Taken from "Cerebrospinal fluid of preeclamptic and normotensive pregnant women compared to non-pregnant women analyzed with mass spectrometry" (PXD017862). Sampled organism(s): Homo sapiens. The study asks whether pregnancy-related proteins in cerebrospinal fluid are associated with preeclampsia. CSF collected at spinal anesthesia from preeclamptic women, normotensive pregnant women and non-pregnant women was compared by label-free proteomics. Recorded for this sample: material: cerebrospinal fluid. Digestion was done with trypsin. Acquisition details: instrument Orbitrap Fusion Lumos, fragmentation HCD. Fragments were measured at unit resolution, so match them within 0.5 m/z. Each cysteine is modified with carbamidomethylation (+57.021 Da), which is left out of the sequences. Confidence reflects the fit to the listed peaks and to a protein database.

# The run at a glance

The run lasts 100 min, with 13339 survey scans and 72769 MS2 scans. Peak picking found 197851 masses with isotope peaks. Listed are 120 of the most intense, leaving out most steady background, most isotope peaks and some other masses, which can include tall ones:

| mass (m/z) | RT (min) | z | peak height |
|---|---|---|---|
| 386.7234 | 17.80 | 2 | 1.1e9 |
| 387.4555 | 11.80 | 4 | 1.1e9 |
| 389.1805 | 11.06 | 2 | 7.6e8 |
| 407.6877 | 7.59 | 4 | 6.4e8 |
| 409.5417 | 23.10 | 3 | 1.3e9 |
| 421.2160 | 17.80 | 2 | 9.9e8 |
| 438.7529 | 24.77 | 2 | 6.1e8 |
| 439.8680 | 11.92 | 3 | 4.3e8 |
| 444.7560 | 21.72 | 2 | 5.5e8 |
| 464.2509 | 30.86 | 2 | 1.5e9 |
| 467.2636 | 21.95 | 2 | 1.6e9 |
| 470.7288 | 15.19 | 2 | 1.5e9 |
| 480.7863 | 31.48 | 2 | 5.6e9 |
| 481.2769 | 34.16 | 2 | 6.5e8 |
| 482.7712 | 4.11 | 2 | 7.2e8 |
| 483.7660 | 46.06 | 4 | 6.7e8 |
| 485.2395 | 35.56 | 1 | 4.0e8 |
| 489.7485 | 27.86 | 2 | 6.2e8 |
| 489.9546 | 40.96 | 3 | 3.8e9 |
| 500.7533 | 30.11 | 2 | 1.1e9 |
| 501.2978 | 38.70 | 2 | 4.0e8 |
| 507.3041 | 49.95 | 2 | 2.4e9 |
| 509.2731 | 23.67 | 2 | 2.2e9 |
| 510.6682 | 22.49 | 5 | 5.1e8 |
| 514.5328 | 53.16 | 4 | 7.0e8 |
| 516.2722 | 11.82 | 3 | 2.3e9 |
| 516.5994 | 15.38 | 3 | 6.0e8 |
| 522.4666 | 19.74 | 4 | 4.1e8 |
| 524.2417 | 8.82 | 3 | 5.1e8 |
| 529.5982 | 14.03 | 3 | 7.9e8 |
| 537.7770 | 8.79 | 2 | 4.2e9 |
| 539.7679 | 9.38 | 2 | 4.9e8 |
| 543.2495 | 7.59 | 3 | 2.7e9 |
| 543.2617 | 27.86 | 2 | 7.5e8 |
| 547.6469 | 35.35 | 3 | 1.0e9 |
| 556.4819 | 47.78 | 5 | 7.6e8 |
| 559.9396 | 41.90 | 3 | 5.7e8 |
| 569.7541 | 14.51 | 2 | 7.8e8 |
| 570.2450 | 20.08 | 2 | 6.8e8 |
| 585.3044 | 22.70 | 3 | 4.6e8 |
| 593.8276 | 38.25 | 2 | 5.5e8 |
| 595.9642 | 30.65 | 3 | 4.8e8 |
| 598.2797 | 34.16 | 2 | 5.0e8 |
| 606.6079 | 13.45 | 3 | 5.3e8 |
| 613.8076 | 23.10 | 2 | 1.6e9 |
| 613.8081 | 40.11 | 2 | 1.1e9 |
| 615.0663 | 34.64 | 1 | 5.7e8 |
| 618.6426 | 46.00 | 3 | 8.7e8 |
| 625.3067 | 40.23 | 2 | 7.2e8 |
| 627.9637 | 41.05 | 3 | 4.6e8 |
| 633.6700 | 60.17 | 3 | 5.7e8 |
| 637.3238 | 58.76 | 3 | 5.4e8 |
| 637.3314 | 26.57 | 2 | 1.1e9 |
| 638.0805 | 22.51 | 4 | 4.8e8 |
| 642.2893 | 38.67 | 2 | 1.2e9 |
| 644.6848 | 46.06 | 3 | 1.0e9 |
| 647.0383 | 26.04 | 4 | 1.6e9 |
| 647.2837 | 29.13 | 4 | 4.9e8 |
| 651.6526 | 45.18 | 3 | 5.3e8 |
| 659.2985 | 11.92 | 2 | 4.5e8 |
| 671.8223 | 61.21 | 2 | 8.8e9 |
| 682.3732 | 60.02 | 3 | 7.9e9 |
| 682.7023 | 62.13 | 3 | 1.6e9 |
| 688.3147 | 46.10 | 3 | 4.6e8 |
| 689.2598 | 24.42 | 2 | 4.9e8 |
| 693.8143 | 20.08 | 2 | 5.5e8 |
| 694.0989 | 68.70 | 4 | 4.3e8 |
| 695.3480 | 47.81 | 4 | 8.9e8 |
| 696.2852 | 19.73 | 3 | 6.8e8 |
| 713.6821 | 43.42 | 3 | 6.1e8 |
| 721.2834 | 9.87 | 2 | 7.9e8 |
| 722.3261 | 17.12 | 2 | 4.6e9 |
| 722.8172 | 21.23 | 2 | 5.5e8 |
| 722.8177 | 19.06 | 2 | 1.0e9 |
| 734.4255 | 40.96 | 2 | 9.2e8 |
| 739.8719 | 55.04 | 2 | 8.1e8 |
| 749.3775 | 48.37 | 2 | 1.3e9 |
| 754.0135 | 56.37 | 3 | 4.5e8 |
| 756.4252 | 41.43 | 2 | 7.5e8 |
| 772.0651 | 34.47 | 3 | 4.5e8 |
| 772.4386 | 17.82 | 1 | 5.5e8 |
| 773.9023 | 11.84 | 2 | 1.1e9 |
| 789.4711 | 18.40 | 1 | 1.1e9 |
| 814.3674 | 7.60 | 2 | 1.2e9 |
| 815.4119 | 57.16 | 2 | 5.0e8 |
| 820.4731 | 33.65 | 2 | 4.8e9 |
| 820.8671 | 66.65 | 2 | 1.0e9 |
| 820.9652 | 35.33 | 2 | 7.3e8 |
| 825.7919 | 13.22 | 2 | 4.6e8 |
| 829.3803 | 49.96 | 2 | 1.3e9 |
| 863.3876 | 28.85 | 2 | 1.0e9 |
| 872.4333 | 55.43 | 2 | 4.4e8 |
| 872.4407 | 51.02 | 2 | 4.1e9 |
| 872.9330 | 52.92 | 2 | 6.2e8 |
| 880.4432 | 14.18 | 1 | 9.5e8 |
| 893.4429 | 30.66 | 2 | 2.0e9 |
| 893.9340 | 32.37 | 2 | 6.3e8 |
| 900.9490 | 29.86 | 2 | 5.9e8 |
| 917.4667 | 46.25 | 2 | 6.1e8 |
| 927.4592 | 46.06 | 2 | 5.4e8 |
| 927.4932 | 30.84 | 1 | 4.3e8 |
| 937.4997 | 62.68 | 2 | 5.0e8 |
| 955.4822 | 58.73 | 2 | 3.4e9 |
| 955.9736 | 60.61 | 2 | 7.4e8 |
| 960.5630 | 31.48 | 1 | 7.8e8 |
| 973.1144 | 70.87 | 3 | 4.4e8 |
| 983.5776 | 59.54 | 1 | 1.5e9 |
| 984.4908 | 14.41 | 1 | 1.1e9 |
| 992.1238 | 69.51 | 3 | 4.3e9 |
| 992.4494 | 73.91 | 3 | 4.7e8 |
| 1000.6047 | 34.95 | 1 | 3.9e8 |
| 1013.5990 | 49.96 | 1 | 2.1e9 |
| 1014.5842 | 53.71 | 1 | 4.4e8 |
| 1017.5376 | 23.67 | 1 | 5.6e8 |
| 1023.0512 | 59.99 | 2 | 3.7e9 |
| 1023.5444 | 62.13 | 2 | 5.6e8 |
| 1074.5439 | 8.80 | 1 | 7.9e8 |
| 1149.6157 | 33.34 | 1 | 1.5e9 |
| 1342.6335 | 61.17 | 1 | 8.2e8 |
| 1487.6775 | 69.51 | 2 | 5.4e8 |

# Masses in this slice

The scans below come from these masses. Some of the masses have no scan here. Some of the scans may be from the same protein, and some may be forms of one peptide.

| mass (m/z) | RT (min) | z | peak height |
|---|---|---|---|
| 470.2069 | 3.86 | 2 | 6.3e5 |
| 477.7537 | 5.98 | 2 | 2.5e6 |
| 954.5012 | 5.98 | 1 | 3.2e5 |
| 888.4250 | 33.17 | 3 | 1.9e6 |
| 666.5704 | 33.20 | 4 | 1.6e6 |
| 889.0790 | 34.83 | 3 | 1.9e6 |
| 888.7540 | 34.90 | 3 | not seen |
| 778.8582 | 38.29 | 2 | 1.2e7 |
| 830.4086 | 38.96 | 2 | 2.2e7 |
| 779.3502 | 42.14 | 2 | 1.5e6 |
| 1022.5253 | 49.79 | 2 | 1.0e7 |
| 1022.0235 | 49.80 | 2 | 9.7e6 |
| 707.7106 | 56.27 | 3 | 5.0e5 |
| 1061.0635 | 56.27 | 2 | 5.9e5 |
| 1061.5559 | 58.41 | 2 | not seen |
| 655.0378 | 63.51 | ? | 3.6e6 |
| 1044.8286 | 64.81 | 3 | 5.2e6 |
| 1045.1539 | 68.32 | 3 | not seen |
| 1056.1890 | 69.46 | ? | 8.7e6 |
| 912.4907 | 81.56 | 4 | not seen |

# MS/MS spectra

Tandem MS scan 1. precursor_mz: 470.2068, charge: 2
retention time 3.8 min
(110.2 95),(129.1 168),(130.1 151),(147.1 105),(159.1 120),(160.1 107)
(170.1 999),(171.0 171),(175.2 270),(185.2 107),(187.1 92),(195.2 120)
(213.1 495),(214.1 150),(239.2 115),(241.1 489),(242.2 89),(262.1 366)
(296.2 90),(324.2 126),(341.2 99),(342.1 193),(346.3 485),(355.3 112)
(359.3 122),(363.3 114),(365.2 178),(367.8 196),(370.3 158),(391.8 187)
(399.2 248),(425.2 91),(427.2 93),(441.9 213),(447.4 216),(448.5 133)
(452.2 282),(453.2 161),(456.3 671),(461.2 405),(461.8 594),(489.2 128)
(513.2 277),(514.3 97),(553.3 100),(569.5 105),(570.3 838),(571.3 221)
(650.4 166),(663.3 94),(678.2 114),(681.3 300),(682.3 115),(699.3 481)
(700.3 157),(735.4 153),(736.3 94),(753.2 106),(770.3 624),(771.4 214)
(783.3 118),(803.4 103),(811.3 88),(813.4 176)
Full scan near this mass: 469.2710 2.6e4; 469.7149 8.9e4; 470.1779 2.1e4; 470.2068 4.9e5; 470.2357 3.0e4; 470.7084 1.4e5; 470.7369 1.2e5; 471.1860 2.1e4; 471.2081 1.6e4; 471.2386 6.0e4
Peptide call: KEFGDTGEG
How sure: 0.75
Protein: Nucleobindin-1 (NUCB1, Q02818), if the peptide is right
Assigned peaks: y_2-H2O 187.1 | b_2-NH3 241.1 | y_3 262.1 | y_4 363.3 | p-H2O++ 461.2 | b_6 678.2 | b_7 735.4 | b_7 isotope 736.3 | y_8 811.3

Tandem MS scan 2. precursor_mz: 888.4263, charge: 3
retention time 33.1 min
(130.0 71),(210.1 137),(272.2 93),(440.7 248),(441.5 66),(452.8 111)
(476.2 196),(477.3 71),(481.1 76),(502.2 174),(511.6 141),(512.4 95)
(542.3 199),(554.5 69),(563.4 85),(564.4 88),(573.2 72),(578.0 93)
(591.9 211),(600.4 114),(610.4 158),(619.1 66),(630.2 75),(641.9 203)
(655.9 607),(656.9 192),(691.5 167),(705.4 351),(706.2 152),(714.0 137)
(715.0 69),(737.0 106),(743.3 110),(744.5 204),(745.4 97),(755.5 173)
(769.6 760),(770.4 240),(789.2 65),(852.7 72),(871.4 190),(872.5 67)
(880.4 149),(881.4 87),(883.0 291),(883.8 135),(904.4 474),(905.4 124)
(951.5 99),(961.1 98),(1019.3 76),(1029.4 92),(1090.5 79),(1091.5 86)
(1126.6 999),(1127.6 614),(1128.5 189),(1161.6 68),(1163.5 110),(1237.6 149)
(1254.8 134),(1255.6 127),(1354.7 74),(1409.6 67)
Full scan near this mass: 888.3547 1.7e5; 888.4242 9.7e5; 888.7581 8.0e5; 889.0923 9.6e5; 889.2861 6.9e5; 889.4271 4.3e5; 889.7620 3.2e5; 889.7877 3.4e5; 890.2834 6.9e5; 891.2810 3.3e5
Peptide call: RDDDGALHAACQVQPSATLDAAQPR
How sure: 0.99
Protein: Extracellular superoxide dismutase [Cu-Zn] (SOD3, P08294)
Assigned peaks: y_2 or b_2 272.2 | b_8++ 440.7 | b_9++ 476.2 | b_4 502.2 | y_5 542.3 | b_11++ 591.9 | b_6 630.2 | b_12++ 655.9 | b_13++ 705.4 | b_7 743.3 | b_22+++ 755.5 | b_14++ 769.6 | y_7 770.4 | y_8 871.4 | y_8 isotope 872.5 | b_8 880.4 | b_8 isotope 881.4 | b_9 951.5 | y_18++ 961.1 | y_10 1029.4 | y_11 1126.6 | y_11 isotope 1127.6 | y_12-NH3 1237.6 | b_13 1409.6

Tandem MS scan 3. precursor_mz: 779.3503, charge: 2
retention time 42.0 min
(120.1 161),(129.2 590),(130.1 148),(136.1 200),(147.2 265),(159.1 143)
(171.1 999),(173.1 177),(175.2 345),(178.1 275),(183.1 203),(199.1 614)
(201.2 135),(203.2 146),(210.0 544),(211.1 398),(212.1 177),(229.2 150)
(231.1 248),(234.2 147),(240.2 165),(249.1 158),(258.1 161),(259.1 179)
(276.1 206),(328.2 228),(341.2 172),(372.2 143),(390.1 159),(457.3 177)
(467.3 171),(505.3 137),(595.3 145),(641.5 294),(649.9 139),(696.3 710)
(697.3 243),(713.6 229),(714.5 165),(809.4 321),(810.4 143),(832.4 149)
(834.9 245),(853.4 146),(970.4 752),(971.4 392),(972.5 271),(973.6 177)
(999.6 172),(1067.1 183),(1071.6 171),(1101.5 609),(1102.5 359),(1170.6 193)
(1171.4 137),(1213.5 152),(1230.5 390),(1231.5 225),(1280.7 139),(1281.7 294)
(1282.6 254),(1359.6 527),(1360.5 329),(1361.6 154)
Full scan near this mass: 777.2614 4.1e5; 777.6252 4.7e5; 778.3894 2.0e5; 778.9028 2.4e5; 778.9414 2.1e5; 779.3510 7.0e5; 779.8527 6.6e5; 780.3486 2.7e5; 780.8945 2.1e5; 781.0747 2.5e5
Peptide call: VVEQ[Deamidated]MCITQ[Deamidated]YER
How sure: 0.99
Protein: Major prion protein (PRNP, P04156)
Assigned peaks: immonium Y 136.1 | a_2 171.1 | y_1 175.2 | b_2 199.1 | b_3 328.2 | b_4 457.3 | y_3 467.3 | y_5 697.3 | y_7 970.4 | y_7 isotope 971.4 | y_8 1101.5 | y_8 isotope 1102.5 | y_9-NH3 1213.5 | y_9 1230.5 | y_9 isotope 1231.5 | y_10 1359.6 | y_10 isotope 1360.5

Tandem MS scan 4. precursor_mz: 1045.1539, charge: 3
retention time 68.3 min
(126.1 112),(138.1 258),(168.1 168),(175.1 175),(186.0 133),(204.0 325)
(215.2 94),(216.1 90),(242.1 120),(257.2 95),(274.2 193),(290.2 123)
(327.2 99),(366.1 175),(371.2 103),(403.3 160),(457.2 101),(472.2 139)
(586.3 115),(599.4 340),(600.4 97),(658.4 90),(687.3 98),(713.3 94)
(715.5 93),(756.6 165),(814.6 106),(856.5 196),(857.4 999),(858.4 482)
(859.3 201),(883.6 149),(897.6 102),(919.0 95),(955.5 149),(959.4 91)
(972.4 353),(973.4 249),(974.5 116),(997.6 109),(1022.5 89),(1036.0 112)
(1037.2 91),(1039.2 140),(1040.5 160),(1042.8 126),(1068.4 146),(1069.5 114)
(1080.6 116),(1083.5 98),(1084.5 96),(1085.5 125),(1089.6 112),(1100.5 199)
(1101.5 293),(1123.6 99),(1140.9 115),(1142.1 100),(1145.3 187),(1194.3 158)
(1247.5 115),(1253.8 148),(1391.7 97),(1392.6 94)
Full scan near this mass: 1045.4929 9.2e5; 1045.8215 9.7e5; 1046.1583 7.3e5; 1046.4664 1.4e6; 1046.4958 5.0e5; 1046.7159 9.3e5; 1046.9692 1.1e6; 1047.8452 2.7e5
Peptide call: LQETSNWLLSQQQADGSFQ[Deamidated]DPCPVLDR
How sure: 0.50
Protein: Complement C4-A (C4A, P0C0L4), if the peptide is right
Assigned peaks: y_1 175.1 | b_2 242.1 | y_2 290.2 | b_3 371.2 | y_3 403.3 | b_4 472.2 | y_5 599.4 | y_5 isotope 600.4 | b_14++ 814.6 | y_7 856.5 | b_8-NH3 955.5 | b_8 972.4 | b_8 isotope 973.4 | p-H2O+++ 1039.2 | y_9-NH3 1083.5 | b_9 1085.5 | y_9 1100.5 | y_10 1247.5 | y_12 1391.7 | y_12 isotope 1392.6

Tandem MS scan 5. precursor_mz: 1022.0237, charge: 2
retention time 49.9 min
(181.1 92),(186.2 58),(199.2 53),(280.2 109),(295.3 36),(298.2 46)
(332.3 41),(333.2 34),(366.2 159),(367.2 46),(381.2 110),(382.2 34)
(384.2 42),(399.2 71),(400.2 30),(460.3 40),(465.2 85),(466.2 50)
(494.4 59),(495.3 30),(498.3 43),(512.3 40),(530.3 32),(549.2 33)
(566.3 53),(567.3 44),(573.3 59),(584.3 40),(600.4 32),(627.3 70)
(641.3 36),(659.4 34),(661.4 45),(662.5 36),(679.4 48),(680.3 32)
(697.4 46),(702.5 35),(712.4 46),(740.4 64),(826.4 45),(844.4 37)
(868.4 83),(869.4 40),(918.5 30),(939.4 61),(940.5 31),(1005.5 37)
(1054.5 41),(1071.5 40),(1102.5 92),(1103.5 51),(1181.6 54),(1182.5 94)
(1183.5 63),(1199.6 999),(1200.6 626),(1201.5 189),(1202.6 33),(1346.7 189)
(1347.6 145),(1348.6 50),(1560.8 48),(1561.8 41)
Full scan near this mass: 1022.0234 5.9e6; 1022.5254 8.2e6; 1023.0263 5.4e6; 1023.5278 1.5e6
Peptide call: ANPTVTLFPPSSEELQANK
How sure: 0.99
Protein: Immunoglobulin lambda-1 light chain (P0DOX8) (or a close relative)
Assigned peaks: b_2 186.2 | y_3 332.3 | b_4-H2O 366.2 | b_4 384.2 | y_4 460.3 | b_5-H2O 465.2 | b_6-H2O 566.3 | y_5 573.3 | b_6 584.3 | y_11++ 600.4 | b_7-H2O 679.4 | b_7 697.4 | y_6 702.5 | b_8-H2O 826.4 | b_8 844.4 | y_8 918.5 | y_9 1005.5 | y_10 1102.5 | y_10 isotope 1103.5 | y_11-H2O 1181.6 | y_11-NH3 1182.5 | y_11-NH3 isotope 1183.5 | y_11 1199.6 | y_11 isotope 1200.6 | y_12 1346.7 | y_12 isotope 1347.6 | y_14 1560.8 | y_14 isotope 1561.8

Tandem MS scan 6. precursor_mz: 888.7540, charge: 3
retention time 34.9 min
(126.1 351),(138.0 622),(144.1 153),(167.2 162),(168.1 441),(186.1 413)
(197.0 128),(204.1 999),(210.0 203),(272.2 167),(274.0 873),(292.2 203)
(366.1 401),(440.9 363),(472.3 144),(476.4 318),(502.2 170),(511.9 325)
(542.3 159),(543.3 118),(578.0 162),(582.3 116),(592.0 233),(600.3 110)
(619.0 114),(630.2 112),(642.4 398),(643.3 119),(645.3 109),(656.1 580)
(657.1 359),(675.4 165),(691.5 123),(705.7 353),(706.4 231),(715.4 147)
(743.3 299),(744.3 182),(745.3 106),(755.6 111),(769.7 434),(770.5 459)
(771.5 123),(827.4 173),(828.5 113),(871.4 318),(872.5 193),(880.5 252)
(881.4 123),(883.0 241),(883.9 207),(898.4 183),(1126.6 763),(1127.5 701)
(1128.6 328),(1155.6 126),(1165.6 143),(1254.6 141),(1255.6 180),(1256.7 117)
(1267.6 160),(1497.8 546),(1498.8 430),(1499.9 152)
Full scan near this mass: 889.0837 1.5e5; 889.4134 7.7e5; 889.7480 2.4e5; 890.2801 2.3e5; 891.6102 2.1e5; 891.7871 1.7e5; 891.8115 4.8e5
Relative to scan 2, the neutral mass is about 0.98 Da heavier. Recurring here: that scan's b_11++, b_12++, b_13++, b_14++, y_5, y_7, y_8 and y_11.
Peptide call: RDDDGALHAACQ[Deamidated]VQPSATLDAAQPR
How sure: 0.65
Other contenders: RDDDGALHAACQVQ[Deamidated]PSATLDAAQPR, 0.20
The site of the modification is ambiguous.
Protein: Extracellular superoxide dismutase [Cu-Zn] (SOD3, P08294)
Assigned peaks (best match): y_2 or b_2 272.2 | b_8++ 440.9 | b_9++ 476.4 | b_4 502.2 | b_10++ 511.9 | y_5 542.3 | b_11++ 592.0 | y_12-H2O++ 619.0 | b_6 630.2 | b_12++ 656.1 | b_13++ 705.7 | a_7 715.4 | b_7 743.3 | b_7 isotope 744.3 | b_14++ 769.7 | y_7 770.5 | y_7 isotope 771.5 | y_8 871.4 | y_8 isotope 872.5 | b_8 880.5 | b_8 isotope 881.4 | p-H2O+++ 883.0 | y_11 1126.6 | b_11-NH3 1165.6 | y_12 or y_24++ 1254.6

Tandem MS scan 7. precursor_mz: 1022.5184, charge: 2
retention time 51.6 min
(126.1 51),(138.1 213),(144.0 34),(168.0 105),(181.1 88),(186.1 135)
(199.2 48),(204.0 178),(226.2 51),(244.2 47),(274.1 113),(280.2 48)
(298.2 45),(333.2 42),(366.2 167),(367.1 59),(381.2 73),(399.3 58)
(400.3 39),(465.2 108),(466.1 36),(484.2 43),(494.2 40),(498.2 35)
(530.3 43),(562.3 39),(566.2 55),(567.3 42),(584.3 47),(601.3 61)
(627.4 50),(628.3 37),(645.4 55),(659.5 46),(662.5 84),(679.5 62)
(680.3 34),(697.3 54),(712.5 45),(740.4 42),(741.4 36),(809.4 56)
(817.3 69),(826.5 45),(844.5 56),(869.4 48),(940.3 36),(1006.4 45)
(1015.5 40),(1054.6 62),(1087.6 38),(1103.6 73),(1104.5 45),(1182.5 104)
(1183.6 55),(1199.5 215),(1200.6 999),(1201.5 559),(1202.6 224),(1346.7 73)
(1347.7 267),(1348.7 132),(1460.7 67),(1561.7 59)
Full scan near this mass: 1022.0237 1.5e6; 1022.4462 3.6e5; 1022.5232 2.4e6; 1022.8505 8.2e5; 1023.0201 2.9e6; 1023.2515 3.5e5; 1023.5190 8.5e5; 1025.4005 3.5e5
Relative to scan 5, this peptide measures about 0.99 Da heavier. Recurring here: scan 5's b_2, b_6, b_7 and b_8.
Peptide call: ANPTVTLFPPSSEELQAN[Deamidated]K
How sure: 0.80
Other contenders: ANPTVTLFPPSSEELQ[Deamidated]ANK, 0.05
The site of the modification is ambiguous.
Protein: Immunoglobulin lambda-1 light chain (P0DOX8) (or a close relative)
Assigned peaks (best match): b_2-H2O 168.0 | b_2 186.1 | y_2-H2O 244.2 | y_3 333.2 | b_4-H2O 366.2 | b_5-H2O 465.2 | b_5-H2O isotope 466.1 | b_6-H2O 566.2 | b_6 584.3 | b_7-H2O 679.5 | b_7 697.3 | b_8-H2O 826.5 | b_8 844.5 | y_9 1006.4 | y_10 1103.6 | y_10 isotope 1104.5 | y_11-H2O 1182.5 | y_11 1200.6 | y_11 isotope 1201.5 | y_12 1347.7 | y_12 isotope 1348.7 | y_13 1460.7 | y_14 1561.7

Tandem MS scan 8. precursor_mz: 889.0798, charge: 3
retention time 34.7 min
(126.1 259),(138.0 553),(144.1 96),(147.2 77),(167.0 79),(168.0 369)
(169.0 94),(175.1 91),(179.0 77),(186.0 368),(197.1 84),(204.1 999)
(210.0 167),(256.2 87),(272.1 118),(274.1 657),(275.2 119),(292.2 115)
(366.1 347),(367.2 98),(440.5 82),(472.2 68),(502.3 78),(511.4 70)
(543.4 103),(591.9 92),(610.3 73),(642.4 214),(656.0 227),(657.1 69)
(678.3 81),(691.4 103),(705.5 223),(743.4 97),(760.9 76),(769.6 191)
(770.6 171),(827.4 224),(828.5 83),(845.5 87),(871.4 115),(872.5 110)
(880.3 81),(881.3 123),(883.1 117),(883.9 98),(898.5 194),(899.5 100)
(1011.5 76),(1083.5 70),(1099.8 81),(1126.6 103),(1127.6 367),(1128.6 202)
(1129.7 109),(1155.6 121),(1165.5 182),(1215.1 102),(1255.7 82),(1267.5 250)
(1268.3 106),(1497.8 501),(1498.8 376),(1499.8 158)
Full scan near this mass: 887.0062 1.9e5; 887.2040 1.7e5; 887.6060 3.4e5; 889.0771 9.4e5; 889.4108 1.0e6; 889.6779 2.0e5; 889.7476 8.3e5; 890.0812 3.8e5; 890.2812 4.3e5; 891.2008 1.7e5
Against scan 2, this peptide measures about 1.96 Da heavier. The peaks in common include that scan's b_4, b_7, b_8 and b_11++.
Peptide call: RDDDGALHAACQ[Deamidated]VQPSATLDAAQ[Deamidated]PR
How sure: 0.55
Other contenders: RDDDGALHAACQVQ[Deamidated]PSATLDAAQ[Deamidated]PR, 0.25; RDDDGALHAACQVQPSATLDAAQ[Deamidated]PR isolated at M+1, 0.10
Protein: Extracellular superoxide dismutase [Cu-Zn] (SOD3, P08294)
Assigned peaks (best match): y_1 175.1 | y_2 or b_2 272.1 | y_4 472.2 | b_4 502.3 | y_5 543.4 | b_11++ 591.9 | y_13++ 678.3 | b_7 743.4 | b_14-H2O++ 760.9 | b_8 880.3 | p-H2O+++ 883.1 | y_11 1127.6 | y_11 isotope 1128.6 | b_11-NH3 1165.5 | y_12 1255.7

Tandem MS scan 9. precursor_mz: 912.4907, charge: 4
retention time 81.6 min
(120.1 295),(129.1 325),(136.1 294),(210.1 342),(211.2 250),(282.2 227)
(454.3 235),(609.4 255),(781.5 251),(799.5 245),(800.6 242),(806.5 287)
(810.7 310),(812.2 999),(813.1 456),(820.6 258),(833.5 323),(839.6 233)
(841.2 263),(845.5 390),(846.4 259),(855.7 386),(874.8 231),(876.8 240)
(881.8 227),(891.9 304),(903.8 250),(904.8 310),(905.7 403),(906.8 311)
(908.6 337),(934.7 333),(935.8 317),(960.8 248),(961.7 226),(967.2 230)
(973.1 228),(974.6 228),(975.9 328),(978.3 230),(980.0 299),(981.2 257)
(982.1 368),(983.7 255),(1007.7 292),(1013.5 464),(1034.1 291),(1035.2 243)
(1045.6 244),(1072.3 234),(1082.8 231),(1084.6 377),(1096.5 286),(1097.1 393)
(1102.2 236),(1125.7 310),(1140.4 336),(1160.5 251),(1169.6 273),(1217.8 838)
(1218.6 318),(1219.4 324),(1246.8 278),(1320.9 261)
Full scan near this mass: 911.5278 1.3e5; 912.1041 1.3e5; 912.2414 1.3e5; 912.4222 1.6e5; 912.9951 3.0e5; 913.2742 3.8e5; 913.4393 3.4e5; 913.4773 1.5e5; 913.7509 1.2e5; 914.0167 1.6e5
Peptide call: IDYGVFAKLPNLLQ[Deamidated]LHLEHNNLEEFPFPLPK
How sure: 0.15
Other contenders: IDYGVFAKLPNLLQLHLEHNNLEEFPFPLPK isolated at M+1, 0.15; IDYGVFAKLPNLLQLHLEHNN[Deamidated]LEEFPFPLPK, 0.05
Protein: Osteomodulin (OMD, Q99983), if the peptide is right
Assigned peaks (best match): immonium F 120.1 | y_1-H2O 129.1 | immonium Y 136.1 | y_4 454.3 | y_20+++ 810.7 | y_7 845.5 | y_7 isotope 846.4 | b_23+++ 891.9 | y_8 974.6 | b_9 1007.7 | y_18++ or b_19++ 1102.2 | y_29+++ 1140.4 | y_22++ 1320.9

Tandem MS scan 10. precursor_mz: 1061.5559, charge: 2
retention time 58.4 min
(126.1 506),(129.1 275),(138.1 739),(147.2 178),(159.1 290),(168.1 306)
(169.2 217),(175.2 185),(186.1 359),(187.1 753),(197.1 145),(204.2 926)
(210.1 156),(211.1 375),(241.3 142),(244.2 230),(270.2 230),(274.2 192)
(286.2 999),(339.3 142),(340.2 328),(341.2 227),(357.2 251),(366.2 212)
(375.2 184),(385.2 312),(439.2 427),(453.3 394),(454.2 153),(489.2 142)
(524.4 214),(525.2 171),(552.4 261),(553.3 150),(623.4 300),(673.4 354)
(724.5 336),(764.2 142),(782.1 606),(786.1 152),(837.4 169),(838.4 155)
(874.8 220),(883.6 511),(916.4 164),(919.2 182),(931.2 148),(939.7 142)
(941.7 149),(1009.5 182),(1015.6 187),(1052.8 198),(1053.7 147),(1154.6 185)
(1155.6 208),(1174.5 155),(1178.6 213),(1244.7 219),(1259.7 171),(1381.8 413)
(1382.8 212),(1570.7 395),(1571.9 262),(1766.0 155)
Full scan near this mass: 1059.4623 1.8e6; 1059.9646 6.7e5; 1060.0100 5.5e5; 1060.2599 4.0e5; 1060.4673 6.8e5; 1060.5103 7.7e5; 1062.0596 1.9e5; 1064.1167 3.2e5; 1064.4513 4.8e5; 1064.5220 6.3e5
Peptide call: IPLEVPVDEDVGAN[Deamidated]GLQTVR
How sure: 0.85
Protein: Protocadherin-8 (PCDH8, O95206)
Assigned peaks: y_1 175.2 | b_2 211.1 | y_2 274.2 | y_3-H2O 357.2 | y_3 375.2 | b_4 453.3 | b_4 isotope 454.2 | a_5 524.4 | b_5 552.4 | y_6 673.4 | y_15++ 786.1 | y_9 916.4 | y_10 1015.6 | p-H2O++ 1052.8 | a_11 1178.6 | y_12 1259.7 | y_15 1570.7 | y_15 isotope 1571.9

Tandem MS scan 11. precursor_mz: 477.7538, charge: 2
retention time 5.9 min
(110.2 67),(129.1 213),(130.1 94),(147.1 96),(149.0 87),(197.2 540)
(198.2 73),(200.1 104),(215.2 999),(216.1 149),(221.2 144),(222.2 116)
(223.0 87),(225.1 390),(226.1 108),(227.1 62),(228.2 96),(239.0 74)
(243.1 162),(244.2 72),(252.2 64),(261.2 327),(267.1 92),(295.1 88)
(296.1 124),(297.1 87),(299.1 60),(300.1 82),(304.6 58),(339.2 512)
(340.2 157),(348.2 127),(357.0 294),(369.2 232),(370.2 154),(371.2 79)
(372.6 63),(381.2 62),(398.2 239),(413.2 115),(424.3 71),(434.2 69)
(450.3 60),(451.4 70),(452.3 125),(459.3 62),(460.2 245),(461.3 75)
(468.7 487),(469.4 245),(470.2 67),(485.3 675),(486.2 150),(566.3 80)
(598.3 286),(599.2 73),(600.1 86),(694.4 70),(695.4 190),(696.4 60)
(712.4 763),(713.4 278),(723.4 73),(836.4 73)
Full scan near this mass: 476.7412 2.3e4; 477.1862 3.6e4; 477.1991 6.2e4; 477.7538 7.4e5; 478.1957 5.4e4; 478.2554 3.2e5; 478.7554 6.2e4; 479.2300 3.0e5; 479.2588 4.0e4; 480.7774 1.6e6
Peptide call: EINLSHNK
How sure: 0.99
Protein: Osteomodulin (OMD, Q99983)
Assigned peaks: y_1-H2O 129.1 | y_1 147.1 | a_2 215.2 | b_2-H2O 225.1 | b_2 243.1 | y_2 261.2 | b_3-H2O 339.2 | y_3-NH3 381.2 | y_3 398.2 | y_7++ 413.2 | b_4-H2O 452.3 | p-H2O++ 468.7 | b_4 470.2 | y_4 485.3 | y_4 isotope 486.2 | y_5 598.3 | y_5 isotope 599.2 | y_6-NH3 695.4 | y_6-NH3 isotope 696.4 | y_6 712.4 | y_6 isotope 713.4

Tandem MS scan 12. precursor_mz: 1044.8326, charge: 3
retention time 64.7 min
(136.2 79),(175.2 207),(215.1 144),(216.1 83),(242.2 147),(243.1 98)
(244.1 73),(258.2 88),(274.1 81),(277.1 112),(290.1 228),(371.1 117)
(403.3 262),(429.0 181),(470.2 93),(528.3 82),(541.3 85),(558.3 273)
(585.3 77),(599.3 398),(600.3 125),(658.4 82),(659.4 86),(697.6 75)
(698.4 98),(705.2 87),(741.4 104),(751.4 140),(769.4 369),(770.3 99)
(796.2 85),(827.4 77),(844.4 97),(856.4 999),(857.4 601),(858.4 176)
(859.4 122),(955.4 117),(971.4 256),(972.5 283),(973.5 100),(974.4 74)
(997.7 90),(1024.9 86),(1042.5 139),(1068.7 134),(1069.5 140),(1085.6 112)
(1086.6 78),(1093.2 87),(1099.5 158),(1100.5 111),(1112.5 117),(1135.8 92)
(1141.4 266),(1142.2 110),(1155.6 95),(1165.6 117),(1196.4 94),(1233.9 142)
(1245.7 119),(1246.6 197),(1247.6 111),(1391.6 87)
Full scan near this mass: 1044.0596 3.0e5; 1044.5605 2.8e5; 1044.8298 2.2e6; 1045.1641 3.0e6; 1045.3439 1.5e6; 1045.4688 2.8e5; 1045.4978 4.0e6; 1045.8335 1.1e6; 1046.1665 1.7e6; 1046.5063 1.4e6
Peptide call: LQETSNWLLSQQQADGSFQDPCPVLDR
How sure: 0.99
Protein: Complement C4-A (C4A, P0C0L4)
Assigned peaks: y_1 175.2 | b_2 242.2 | y_2 290.1 | y_3 403.3 | y_7++ 429.0 | b_5-H2O 541.3 | y_5 599.3 | y_5 isotope 600.3 | y_6-H2O 741.4 | y_7 856.4 | y_7 isotope 857.4 | y_8 971.4 | b_8 972.5 | b_8 isotope 973.5 | y_18++ 1024.9 | b_9 1085.6 | b_9 isotope 1086.6 | y_9 1099.5 | y_9 isotope 1100.5 | b_10-NH3 1155.6 | y_10 1246.6 | y_10 isotope 1247.6

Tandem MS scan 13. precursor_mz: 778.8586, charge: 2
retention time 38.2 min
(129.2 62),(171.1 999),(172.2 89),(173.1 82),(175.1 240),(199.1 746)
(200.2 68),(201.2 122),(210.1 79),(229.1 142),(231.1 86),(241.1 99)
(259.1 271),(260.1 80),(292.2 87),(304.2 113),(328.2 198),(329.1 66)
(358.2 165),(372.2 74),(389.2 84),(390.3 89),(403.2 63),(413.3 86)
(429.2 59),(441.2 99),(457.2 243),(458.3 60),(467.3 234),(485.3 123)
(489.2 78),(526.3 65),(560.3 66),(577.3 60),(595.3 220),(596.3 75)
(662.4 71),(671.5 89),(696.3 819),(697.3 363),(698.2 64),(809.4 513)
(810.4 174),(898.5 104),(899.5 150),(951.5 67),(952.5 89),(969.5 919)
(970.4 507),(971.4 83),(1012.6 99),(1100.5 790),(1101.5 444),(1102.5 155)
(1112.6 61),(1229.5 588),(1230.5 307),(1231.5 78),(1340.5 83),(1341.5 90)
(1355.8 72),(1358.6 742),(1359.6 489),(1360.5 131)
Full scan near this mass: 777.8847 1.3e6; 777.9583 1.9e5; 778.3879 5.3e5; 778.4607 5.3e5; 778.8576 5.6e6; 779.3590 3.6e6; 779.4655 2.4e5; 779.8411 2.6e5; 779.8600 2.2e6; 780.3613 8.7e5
Compared with scan 3, the neutral mass is about 0.98 Da lighter. The peaks in common include that scan's b_2, b_3, b_4, y_1 and y_3.
Peptide call: VVEQ[Deamidated]MCITQYER
How sure: 0.99
Protein: Major prion protein (PRNP, P04156)
Assigned peaks: a_2 171.1 | y_1 175.1 | b_2 199.1 | y_2 304.2 | b_3 328.2 | a_4 429.2 | b_4 457.2 | b_4 isotope 458.3 | y_3 467.3 | y_7++ 485.3 | a_5 560.3 | y_4-H2O 577.3 | y_4 595.3 | y_4 isotope 596.3 | y_5 696.3 | y_5 isotope 697.3 | y_6 809.4 | y_6 isotope 810.4 | y_7-H2O 951.5 | y_7-NH3 952.5 | y_7 969.5 | y_7 isotope 970.4 | y_8 1100.5 | y_8 isotope 1101.5 | y_9 1229.5 | y_9 isotope 1230.5 | y_10-H2O 1340.5 | y_10-NH3 1341.5 | y_10 1358.6 | y_10 isotope 1359.6

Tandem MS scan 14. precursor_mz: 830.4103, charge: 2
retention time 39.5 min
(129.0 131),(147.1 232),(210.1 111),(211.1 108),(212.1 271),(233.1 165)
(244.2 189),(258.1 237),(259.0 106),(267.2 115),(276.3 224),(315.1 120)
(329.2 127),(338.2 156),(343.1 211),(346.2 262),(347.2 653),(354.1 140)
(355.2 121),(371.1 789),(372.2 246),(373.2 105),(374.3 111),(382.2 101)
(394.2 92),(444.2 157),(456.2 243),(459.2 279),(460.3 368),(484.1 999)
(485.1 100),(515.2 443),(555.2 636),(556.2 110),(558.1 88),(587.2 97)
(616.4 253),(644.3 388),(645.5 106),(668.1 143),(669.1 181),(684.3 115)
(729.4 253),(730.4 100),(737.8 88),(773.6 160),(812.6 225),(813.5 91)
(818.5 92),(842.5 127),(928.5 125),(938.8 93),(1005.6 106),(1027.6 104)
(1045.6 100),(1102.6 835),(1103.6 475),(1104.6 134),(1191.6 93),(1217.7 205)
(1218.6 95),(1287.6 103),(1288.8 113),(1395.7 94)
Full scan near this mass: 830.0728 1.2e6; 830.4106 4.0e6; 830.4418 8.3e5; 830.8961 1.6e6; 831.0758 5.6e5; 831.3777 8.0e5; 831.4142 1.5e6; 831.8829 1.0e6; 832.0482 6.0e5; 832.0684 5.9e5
Peptide call: LCVGQGDTRGDGSLPK
How sure: 0.75
Assigned peaks: y_1-H2O 129.0 | y_1 147.1 | y_2 244.2 | y_4 444.2 | b_5 558.1 | a_6 587.2 | y_6 616.4 | y_13++ 644.3 | b_10-NH3 or y_10-H2O 1027.6 | y_10 1045.6 | y_11 1102.6 | y_11 isotope 1103.6 | y_13 1287.6

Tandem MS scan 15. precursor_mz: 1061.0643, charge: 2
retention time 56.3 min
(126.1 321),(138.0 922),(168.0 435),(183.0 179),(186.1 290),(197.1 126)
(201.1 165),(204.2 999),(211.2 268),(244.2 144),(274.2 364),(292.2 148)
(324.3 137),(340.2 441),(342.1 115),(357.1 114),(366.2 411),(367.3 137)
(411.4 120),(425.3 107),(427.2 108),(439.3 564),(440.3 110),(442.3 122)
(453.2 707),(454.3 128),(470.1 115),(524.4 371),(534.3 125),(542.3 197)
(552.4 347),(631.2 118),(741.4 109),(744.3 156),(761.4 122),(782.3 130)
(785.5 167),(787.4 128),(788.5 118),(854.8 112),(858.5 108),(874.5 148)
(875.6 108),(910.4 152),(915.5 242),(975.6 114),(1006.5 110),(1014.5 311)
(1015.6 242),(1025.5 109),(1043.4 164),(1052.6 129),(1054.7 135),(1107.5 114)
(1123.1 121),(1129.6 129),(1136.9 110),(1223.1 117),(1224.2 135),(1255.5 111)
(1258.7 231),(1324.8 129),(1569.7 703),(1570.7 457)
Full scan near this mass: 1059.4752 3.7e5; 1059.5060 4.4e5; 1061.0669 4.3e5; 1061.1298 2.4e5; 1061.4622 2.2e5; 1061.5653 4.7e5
Against scan 10, this peptide measures about 0.98 Da lighter. The peaks in common include scan 10's b_2, b_4, b_5 and y_2.
Peptide call: IPLEVPVDEDVGANGLQTVR
How sure: 0.99
Protein: Protocadherin-8 (PCDH8, O95206)
Assigned peaks: a_2 183.0 | b_2 211.2 | y_2 274.2 | b_3 324.3 | y_3-H2O 357.1 | a_4 425.3 | b_4 453.2 | b_4 isotope 454.3 | a_5 524.4 | b_5-H2O 534.3 | b_5 552.4 | y_15++ 785.5 | y_7 787.4 | y_8 858.5 | y_9 915.5 | y_10 1014.5 | y_10 isotope 1015.6 | b_10 1107.5 | y_11 1129.6 | y_12 1258.7 | y_15 1569.7 | y_15 isotope 1570.7

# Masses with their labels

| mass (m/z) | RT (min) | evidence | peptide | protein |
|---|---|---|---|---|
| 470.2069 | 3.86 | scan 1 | KEFGDTGEG (uncertain) | NUCB1, if the peptide is right |
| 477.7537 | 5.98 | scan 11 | EINLSHNK | OMD |
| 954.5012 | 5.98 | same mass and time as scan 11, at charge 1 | EINLSHNK | OMD |
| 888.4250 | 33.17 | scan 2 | RDDDGALHAACQVQPSATLDAAQPR | SOD3 |
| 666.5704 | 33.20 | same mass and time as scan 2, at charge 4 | RDDDGALHAACQVQPSATLDAAQPR | SOD3 |
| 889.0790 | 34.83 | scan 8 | RDDDGALHAACQ[Deamidated]VQPSATLDAAQ[Deamidated]PR (modification uncertain) | SOD3 |
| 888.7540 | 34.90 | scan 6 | RDDDGALHAACQ[Deamidated]VQPSATLDAAQPR (site uncertain) | SOD3 |
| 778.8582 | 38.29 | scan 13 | VVEQ[Deamidated]MCITQYER | PRNP |
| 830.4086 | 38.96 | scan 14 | LCVGQGDTRGDGSLPK (uncertain) | - |
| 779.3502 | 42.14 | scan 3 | VVEQ[Deamidated]MCITQ[Deamidated]YER | PRNP |
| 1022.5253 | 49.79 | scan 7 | ANPTVTLFPPSSEELQAN[Deamidated]K (site uncertain) | Immunoglobulin lambda-1 light chain (P0DOX8) (or a close relative) |
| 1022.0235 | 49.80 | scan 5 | ANPTVTLFPPSSEELQANK | Immunoglobulin lambda-1 light chain (P0DOX8) (or a close relative) |
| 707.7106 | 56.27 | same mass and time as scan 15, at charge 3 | IPLEVPVDEDVGANGLQTVR | PCDH8 |
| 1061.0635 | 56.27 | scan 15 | IPLEVPVDEDVGANGLQTVR | PCDH8 |
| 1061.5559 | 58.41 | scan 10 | IPLEVPVDEDVGAN[Deamidated]GLQTVR | PCDH8 |
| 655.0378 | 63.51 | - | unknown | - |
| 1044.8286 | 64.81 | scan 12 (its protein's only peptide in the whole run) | LQETSNWLLSQQQADGSFQDPCPVLDR | C4A (rests on one peptide) |
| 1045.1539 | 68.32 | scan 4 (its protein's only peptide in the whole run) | LQETSNWLLSQQQADGSFQ[Deamidated]DPCPVLDR (uncertain) | C4A, if the peptide is right (rests on one peptide) |
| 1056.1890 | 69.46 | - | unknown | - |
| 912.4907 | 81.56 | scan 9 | IDYGVFAKLPNLLQ[Deamidated]LHLEHNNLEEFPFPLPK (only a guess) | OMD, if the peptide is right |